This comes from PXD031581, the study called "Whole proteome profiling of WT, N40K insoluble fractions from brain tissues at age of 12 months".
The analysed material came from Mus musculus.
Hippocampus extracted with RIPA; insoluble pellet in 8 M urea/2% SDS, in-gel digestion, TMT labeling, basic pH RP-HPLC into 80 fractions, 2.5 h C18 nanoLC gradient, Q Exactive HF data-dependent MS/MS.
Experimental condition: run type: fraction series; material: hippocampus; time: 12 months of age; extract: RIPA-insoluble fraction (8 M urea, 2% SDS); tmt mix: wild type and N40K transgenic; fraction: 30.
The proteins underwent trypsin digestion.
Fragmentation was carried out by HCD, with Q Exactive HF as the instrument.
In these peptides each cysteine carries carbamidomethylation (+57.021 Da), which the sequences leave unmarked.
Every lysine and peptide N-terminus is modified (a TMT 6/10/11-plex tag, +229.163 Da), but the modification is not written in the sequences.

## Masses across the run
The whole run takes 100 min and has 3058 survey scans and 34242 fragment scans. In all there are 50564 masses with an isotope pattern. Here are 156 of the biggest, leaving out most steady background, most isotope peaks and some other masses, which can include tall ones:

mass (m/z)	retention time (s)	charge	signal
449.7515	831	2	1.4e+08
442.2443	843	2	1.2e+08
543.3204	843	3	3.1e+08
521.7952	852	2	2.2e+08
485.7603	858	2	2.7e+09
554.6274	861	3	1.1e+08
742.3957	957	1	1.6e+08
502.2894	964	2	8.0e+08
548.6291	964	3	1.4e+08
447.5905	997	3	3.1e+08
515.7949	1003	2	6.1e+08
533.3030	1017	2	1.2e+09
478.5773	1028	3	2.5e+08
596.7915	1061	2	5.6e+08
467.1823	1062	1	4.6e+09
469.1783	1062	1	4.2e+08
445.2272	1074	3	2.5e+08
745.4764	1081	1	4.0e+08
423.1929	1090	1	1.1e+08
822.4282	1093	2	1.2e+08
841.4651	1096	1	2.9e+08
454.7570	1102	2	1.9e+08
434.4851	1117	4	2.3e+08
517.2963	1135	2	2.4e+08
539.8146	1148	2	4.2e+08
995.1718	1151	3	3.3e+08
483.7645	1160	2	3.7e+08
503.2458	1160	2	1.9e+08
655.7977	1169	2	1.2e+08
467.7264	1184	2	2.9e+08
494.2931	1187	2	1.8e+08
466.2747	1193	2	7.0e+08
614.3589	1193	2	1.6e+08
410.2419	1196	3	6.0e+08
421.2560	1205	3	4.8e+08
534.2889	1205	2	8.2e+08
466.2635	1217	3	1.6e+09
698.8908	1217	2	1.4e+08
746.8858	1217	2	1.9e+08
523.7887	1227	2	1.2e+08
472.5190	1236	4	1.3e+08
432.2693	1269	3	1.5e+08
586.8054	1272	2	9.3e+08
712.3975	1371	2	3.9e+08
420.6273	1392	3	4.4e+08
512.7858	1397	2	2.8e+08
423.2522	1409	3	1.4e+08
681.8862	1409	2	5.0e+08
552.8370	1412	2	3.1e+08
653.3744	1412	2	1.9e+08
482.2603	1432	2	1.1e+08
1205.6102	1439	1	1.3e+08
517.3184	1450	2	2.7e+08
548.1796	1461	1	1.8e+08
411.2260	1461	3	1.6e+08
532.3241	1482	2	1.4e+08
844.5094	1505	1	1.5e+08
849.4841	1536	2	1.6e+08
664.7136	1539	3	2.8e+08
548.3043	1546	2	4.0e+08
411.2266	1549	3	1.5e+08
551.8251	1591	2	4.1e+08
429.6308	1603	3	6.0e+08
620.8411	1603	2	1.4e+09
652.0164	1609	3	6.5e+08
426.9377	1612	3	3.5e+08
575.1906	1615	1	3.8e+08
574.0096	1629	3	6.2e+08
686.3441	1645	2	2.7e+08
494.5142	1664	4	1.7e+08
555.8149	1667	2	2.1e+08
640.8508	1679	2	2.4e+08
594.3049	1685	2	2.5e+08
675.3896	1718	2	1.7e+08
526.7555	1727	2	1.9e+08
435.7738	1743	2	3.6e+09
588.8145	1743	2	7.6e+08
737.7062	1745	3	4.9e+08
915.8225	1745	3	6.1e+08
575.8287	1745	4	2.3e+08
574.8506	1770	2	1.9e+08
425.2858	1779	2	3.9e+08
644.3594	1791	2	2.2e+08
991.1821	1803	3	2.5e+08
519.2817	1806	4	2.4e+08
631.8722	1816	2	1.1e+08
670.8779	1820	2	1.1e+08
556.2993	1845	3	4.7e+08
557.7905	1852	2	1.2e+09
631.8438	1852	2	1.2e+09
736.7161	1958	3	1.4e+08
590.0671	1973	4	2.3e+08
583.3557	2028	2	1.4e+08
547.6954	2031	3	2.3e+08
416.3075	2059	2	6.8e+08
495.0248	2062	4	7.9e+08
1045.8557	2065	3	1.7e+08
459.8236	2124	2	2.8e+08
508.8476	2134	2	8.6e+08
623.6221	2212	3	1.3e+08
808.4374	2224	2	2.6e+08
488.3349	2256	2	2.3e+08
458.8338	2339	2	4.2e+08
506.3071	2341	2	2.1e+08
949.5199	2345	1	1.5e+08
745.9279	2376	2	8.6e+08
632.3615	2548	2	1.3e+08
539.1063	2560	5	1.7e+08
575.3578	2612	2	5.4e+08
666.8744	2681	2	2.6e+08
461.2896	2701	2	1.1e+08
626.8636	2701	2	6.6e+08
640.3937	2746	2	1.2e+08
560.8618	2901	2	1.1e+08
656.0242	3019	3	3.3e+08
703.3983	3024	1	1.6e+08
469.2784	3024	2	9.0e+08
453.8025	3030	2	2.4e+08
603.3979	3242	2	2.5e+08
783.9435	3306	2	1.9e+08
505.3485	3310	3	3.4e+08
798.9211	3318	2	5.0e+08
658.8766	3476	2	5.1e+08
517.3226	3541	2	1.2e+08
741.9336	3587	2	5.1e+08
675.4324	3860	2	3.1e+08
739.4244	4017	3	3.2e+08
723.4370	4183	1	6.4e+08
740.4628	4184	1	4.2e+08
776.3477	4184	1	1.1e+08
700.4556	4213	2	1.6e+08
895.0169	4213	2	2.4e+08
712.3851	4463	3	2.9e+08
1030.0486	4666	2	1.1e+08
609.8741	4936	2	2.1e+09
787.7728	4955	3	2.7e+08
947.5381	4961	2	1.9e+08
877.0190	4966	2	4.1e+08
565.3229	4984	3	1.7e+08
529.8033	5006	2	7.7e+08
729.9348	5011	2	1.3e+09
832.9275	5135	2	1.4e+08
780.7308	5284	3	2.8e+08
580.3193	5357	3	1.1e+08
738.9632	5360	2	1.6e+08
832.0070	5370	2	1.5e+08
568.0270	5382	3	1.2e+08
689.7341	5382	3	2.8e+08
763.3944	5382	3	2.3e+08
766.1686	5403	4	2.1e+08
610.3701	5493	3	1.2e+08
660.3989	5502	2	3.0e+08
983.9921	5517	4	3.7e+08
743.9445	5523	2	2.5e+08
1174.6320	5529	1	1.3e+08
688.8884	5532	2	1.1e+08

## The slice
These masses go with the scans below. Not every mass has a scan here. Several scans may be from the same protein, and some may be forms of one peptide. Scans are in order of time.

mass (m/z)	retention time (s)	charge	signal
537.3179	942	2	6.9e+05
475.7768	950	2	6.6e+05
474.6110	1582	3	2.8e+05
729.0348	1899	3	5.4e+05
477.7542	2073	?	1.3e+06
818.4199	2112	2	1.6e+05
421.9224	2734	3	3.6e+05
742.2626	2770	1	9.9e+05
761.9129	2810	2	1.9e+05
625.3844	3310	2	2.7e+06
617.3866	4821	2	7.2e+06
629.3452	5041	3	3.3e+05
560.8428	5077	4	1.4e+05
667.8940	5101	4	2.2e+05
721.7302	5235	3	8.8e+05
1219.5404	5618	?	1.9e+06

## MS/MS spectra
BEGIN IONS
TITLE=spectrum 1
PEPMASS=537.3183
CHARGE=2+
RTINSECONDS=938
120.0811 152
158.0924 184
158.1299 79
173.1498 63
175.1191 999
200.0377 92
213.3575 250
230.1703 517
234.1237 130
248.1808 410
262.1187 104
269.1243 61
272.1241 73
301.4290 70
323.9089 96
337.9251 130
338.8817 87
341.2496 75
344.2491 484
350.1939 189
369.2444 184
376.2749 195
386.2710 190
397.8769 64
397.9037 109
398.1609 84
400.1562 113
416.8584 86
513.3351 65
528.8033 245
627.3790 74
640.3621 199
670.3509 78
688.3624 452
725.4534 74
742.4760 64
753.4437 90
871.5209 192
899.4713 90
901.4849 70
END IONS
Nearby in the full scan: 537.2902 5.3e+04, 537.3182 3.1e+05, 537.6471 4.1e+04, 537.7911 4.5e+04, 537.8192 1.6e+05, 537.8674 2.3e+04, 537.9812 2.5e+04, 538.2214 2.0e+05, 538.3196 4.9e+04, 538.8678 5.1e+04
Leading candidate: RSPSLER
P(correct): 55%
Also possible: RAALEER (20%)
Different peptides fit this precursor.
Source protein: Ribonuclease 3 (Drosha, Q5HZJ0) (or a close relative), if the peptide is right
Peaks accounted for, assuming the first:
175.1191	y1
688.3624	y6
386.2710	b1
158.0924	y1-17
670.3509	y6-18
640.3621	b4-17
753.4437	b5-17
528.8033	p-17^2
272.1241	internal-SPS
230.1703	intact tag

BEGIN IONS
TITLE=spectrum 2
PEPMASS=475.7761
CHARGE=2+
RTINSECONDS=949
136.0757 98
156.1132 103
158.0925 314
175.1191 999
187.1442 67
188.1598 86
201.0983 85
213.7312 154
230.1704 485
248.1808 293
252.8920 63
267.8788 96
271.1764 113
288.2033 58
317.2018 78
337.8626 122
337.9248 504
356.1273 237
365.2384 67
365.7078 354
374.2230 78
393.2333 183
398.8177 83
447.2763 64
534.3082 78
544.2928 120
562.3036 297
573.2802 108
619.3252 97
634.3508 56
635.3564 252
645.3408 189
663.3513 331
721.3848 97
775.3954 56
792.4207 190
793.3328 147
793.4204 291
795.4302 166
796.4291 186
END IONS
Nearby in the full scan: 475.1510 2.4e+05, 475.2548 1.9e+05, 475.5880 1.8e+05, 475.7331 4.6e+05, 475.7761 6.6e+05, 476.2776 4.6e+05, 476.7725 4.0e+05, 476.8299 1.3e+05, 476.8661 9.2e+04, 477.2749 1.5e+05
Leading candidate: SGTSTLR
P(correct): 98%
Source protein: Sister chromatid cohesion protein PDS5 homolog B (Pds5b, Q4VA53)
Peaks accounted for:
175.1191	y1
288.2033	y2
634.3508	y6
317.2018	b1
374.2230	b2
562.3036	b4
663.3513	b5
158.0925	y1-17
271.1764	y2-17
544.2928	b4-18
645.3408	b5-18
447.2763	a3
534.3082	a4
635.3564	a5
230.1704	intact tag

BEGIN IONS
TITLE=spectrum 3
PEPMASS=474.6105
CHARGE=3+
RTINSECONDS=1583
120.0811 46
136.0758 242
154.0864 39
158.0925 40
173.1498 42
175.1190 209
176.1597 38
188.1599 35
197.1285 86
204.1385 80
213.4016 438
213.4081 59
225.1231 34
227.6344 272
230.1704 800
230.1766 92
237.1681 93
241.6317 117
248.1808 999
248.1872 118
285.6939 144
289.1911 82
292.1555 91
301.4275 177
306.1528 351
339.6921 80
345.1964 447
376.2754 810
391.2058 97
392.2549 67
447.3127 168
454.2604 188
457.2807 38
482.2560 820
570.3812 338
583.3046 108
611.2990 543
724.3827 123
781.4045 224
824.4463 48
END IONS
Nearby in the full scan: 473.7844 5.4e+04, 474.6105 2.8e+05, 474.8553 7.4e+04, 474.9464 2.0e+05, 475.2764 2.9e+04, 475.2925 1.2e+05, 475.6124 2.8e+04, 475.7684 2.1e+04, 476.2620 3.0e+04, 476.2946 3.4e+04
Leading candidate: DHELGAPPK
P(correct): 99%
Source protein: Transcriptional adapter 3 (Tada3, Q8R0L9)
Peaks accounted for:
376.2754	y1
237.1681	y2^2
570.3812	y3
285.6939	y3^2
345.1964	b1
482.2560	b2
241.6317	b2^2
611.2990	b3
306.1528	b3^2
724.3827	b4
781.4045	b5
391.2058	b5^2
454.2604	a2
583.3046	a3
230.1704	intact tag

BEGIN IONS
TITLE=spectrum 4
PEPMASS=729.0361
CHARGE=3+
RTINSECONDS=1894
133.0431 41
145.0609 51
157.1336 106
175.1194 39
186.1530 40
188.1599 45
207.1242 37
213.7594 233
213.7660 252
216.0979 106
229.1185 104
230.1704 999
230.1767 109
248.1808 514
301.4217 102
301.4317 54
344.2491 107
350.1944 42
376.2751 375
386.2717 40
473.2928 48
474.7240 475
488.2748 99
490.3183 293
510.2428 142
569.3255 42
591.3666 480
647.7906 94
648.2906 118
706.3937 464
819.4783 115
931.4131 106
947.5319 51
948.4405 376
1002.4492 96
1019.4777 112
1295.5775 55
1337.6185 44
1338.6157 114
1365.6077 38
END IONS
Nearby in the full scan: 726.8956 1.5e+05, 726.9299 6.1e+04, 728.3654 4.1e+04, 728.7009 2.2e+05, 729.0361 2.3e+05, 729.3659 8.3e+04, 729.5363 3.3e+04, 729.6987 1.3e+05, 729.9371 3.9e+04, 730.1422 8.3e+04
Leading candidate: REACSDAMSGAIDTNK selected as M+1
P(correct): 99%
Source protein: G-protein coupled receptor-associated sorting protein 1 (Gprasp1, Q5U4C1)
Peaks accounted for:
376.2751	y1
490.3183	y2
591.3666	y3
706.3937	y4
819.4783	y5
947.5319	y7
386.2717	b1
948.4405	b6
474.7240	b6^2
1019.4777	b7
510.2428	b7^2
647.7906	b10^2
1365.6077	b11
473.2928	y2-17
569.3255	b3-17
931.4131	b6-17
1002.4492	b7-17
1337.6185	a11
145.0609	internal-SG
216.0979	internal-TN
229.1185	internal-ID
133.0431	immonium C(cam)
230.1704	intact tag
648.2906	b10^2 isotope
1338.6157	a11 isotope

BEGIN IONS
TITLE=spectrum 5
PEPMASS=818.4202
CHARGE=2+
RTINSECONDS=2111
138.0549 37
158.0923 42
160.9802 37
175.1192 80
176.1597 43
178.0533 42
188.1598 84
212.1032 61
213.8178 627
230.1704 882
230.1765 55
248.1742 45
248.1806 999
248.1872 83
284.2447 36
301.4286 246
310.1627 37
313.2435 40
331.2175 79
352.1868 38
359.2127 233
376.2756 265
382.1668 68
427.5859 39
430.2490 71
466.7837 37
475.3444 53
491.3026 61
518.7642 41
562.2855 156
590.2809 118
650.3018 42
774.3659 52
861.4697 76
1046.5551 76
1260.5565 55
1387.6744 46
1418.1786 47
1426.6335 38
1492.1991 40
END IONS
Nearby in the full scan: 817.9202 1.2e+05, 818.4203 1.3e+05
Leading candidate: EACPSPCLDK selected as M+1
P(correct): 99%
Source protein: FERM, ARHGEF and pleckstrin domain-containing protein 2 (Farp2, Q91VS8)
Peaks accounted for:
376.2756	y1
491.3026	y2
861.4697	y5
359.2127	b1
430.2490	b2
590.2809	b3
774.3659	b5
331.2175	a1
562.2855	a3
230.1704	intact tag

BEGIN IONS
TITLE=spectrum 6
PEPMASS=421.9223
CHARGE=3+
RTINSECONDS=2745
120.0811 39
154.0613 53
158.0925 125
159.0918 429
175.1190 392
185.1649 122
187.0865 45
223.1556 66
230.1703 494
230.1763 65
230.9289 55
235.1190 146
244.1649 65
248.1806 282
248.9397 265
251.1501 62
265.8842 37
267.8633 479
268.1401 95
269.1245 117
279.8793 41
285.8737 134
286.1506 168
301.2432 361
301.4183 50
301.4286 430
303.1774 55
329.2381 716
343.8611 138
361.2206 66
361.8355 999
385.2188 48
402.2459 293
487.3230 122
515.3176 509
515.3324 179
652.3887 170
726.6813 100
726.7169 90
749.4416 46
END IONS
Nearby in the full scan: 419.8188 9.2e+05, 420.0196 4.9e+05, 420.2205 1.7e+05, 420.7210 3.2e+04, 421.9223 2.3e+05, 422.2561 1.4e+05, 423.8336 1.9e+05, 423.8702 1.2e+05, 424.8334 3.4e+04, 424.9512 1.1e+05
Leading candidate: VWPHLVQR
P(correct): 99%
Source protein: FAD-dependent oxidoreductase domain-containing protein 1 (Foxred1, Q3TQB2)
Peaks accounted for:
175.1190	y1
303.1774	y2
402.2459	y3
515.3324	y4
652.3887	y5
329.2381	b1
515.3176	b2
158.0925	y1-17
286.1506	y2-17
385.2188	y3-17
301.2432	a1
487.3230	a2
223.1556	internal-HL-28
235.1190	internal-PH
251.1501	internal-HL
159.0918	immonium W
230.1703	intact tag

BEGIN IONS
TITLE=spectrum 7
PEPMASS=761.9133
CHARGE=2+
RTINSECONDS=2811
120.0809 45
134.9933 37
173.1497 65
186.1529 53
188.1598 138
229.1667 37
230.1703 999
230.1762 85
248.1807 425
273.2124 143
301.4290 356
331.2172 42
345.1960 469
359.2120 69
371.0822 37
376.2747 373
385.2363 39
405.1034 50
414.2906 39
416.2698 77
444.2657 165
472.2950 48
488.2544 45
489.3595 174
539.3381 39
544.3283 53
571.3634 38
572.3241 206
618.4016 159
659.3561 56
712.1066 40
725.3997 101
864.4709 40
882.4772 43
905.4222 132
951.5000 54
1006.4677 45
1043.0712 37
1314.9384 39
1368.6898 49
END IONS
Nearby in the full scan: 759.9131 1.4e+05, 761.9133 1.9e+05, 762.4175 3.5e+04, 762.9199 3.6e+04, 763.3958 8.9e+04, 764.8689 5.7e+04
Leading candidate: DVQSMDELK
P(correct): 99%
Source protein: Transcription elongation factor SPT6 (Supt6h, Q62383)
Peaks accounted for:
376.2747	y1
489.3595	y2
618.4016	y3
864.4709	y5
951.5000	y6
345.1960	b1
444.2657	b2
572.3241	b3
659.3561	b4
905.4222	b6
416.2698	a2
544.3283	a3
230.1703	intact tag

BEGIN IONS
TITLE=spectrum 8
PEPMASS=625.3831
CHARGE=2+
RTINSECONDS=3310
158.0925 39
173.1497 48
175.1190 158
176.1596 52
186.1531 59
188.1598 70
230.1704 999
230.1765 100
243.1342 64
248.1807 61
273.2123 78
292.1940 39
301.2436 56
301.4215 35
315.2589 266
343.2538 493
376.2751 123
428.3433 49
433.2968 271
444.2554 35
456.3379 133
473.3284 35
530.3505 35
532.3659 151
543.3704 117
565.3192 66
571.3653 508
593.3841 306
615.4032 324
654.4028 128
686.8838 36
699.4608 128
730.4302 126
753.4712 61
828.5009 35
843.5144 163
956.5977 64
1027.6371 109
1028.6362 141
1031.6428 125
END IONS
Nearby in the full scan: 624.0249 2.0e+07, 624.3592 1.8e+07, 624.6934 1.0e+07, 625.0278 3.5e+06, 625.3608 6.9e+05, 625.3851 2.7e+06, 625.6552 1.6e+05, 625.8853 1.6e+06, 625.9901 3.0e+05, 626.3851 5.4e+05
Leading candidate: LLDM(+15.99)VGK
P(correct): 99%
Source protein: GTP-binding protein Rheb (Rheb, Q921J2)
Peaks accounted for:
376.2751	y1
433.2968	y2
532.3659	y3
343.2538	b1
456.3379	b2
571.3653	b3
615.4032	y4-64
730.4302	y5-64
843.5144	y6-64
654.4028	b4-64
753.4712	b5-64
315.2589	a1
428.3433	a2
543.3704	a3
593.3841	p-64^2
230.1704	intact tag

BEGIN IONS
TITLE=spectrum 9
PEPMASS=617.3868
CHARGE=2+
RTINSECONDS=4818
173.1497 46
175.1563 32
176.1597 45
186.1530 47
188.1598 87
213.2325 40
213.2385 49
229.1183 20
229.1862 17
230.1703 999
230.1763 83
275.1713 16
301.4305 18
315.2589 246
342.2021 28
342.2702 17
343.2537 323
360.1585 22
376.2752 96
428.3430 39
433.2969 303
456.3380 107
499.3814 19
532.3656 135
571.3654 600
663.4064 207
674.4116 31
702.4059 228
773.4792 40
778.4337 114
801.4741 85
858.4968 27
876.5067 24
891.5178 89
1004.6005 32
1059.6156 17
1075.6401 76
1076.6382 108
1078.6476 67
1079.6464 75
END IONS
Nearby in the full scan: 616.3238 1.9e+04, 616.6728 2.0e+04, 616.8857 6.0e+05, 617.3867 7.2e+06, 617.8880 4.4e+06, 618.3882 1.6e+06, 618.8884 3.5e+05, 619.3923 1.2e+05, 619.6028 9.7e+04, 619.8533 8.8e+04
Compared with scan 8, this peptide measures about 15.99 Da lighter. Shared peaks include scan 8's b1, b2, b3, y1, y2 and y3.
Leading candidate: LLDMVGK
P(correct): 99%
Source protein: GTP-binding protein Rheb (Rheb, Q921J2)
Peaks accounted for:
376.2752	y1
433.2969	y2
532.3656	y3
663.4064	y4
778.4337	y5
891.5178	y6
343.2537	b1
456.3380	b2
571.3654	b3
702.4059	b4
801.4741	b5
858.4968	b6
315.2589	a1
428.3430	a2
674.4116	a4
773.4792	a5
229.1183	internal-LD
360.1585	internal-LDM
230.1703	intact tag

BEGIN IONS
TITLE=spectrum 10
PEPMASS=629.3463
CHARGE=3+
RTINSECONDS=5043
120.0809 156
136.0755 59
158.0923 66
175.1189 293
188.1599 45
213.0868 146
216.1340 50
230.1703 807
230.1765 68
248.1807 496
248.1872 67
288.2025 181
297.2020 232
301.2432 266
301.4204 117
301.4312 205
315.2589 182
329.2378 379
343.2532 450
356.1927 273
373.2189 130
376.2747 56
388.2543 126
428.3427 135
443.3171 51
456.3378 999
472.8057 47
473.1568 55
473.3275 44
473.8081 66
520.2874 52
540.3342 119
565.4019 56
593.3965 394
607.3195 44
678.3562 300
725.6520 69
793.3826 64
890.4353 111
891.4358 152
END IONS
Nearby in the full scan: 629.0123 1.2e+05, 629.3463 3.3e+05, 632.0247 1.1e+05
Leading candidate: LIHLSMAPDASFPTR selected as M+1
P(correct): 99%
Source protein: Adhesion G protein-coupled receptor B1 (Adgrb1, Q3UHD1)
Peaks accounted for:
175.1189	y1
373.2189	y3
520.2874	y4
607.3195	y5
678.3562	y6
793.3826	y7
890.4353	y8
343.2532	b1
456.3378	b2
593.3965	b3
297.2020	b3^2
158.0923	y1-17
356.1927	y3-17
388.2543	b5-18^2
315.2589	a1
428.3427	a2
565.4019	a3
213.0868	internal-PD
120.0809	immonium F
230.1703	intact tag
891.4358	y8 isotope

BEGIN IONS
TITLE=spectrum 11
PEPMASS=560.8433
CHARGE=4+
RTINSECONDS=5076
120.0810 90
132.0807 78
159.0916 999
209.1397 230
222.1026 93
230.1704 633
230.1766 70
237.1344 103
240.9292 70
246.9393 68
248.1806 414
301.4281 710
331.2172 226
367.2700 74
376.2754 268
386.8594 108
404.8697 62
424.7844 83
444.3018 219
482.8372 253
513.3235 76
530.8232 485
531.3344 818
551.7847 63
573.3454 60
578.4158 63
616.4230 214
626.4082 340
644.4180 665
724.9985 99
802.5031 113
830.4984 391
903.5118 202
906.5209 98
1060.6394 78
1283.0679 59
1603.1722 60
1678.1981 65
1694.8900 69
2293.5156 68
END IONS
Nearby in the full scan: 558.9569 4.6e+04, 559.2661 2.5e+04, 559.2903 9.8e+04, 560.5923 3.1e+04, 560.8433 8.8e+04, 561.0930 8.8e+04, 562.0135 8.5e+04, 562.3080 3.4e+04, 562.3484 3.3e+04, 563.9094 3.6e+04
Leading candidate: TISIWHVLPDDKK selected as M+1
P(correct): 99%
Source protein: Mitogen-activated protein kinase kinase kinase 5 (Map3k5, O35099)
Peaks accounted for:
376.2754	y1
367.2700	y2^2
424.7844	y3^2
1060.6394	y5
530.8232	y5^2
331.2172	b1
444.3018	b2
531.3344	b3
644.4180	b4
830.4984	b5
513.3235	b3-18
626.4082	b4-18
616.4230	a4
802.5031	a5
209.1397	internal-HV-28
237.1344	internal-HV
159.0916	immonium W
230.1704	intact tag

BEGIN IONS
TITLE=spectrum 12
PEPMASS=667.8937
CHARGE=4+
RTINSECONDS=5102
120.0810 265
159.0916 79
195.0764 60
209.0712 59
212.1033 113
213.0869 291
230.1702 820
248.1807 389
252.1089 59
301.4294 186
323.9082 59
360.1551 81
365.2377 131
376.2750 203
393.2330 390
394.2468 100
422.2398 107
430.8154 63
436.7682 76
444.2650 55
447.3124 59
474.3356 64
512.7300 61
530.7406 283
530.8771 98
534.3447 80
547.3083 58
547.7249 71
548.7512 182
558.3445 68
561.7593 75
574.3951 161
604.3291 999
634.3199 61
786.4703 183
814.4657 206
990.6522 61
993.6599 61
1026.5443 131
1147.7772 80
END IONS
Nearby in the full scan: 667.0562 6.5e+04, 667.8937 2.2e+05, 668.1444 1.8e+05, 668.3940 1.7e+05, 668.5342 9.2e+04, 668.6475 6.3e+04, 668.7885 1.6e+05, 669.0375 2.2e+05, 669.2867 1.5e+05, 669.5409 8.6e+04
Leading candidate: YPGGPLPDFPNHSLTLKK
P(correct): 99%
Source protein: Adhesion G protein-coupled receptor B1 (Adgrb1, Q3UHD1)
Peaks accounted for:
376.2750	y1
474.3356	y4^2
530.8771	y5^2
1147.7772	y6
574.3951	y6^2
393.2330	b1
547.3083	b3
604.3291	b4
814.4657	b6
1026.5443	b8
365.2377	a1
786.4703	a6
212.1033	internal-PN
213.0869	internal-PD
252.1089	internal-NH
360.1551	internal-PDF
422.2398	internal-PGGPL
120.0810	immonium F
230.1702	intact tag

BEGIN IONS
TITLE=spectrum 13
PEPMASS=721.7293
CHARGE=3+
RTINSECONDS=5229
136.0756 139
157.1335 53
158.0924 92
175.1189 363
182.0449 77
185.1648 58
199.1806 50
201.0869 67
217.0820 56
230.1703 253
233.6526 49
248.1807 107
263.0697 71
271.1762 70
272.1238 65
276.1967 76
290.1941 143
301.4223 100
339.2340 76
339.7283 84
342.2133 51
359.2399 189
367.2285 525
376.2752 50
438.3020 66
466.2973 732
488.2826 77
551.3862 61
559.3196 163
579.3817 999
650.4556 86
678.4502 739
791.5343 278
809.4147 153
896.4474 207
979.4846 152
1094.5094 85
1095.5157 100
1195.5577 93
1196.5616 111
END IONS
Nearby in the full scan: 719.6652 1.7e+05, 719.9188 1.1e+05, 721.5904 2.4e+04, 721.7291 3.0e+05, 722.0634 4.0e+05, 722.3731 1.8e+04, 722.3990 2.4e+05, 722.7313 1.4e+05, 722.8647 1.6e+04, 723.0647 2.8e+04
Leading candidate: HVLVILTDM(+15.99)SSYAEALR
P(correct): 99%
Source protein: V-type proton ATPase subunit B, brain isoform (Atp6v1b2, P62814) (or a close relative)
Peaks accounted for:
175.1189	y1
359.2399	y3
488.2826	y4
559.3196	y5
809.4147	y7
896.4474	y8
367.2285	b1
466.2973	b2
233.6526	b2^2
579.3817	b3
290.1941	b3^2
678.4502	b4
339.7283	b4^2
791.5343	b5
158.0924	y1-17
271.1762	y2-17
342.2133	y3-17
979.4846	y9-64
1094.5094	y10-64
1195.5577	y11-64
339.2340	a1
438.3020	a2
551.3862	a3
650.4556	a4
201.0869	internal-AE
217.0820	internal-TD
263.0697	internal-DM(+15.99)
272.1238	internal-AEA
136.0756	immonium Y
230.1703	intact tag
1095.5157	y10-64 isotope
1196.5616	y11-64 isotope

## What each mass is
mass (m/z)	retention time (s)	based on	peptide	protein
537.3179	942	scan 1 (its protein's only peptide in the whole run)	RSPSLER (uncertain)	Drosha (or a close relative), if the peptide is right (rests on one peptide)
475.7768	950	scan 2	SGTSTLR	Pds5b
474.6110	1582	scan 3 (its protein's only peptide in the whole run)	DHELGAPPK	Tada3 (rests on one peptide)
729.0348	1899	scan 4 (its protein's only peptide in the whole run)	REACSDAMSGAIDTNK selected as M+1	Gprasp1 (rests on one peptide)
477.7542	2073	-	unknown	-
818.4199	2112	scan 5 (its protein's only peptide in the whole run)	EACPSPCLDK selected as M+1	Farp2 (rests on one peptide)
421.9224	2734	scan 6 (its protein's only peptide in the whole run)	VWPHLVQR	Foxred1 (rests on one peptide)
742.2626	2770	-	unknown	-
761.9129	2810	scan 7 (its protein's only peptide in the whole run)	DVQSMDELK	Supt6h (rests on one peptide)
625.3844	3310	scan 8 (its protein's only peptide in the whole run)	LLDM(+15.99)VGK	Rheb (rests on one peptide)
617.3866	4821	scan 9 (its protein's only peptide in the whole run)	LLDMVGK	Rheb (rests on one peptide)
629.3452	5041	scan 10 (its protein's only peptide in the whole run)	LIHLSMAPDASFPTR selected as M+1	Adgrb1 (rests on one peptide)
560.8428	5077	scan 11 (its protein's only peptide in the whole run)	TISIWHVLPDDKK selected as M+1	Map3k5 (rests on one peptide)
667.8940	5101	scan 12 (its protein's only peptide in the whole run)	YPGGPLPDFPNHSLTLKK	Adgrb1 (rests on one peptide)
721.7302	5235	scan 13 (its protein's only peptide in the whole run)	HVLVILTDM(+15.99)SSYAEALR	Atp6v1b2 (or a close relative) (rests on one peptide)
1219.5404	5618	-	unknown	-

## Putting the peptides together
- Scans 10 and 12: 2 peptides of Adhesion G protein-coupled receptor B1 (Adgrb1, Q3UHD1). These scans cover residues 1292-1309 and 1375-1389 of its 1582 residues.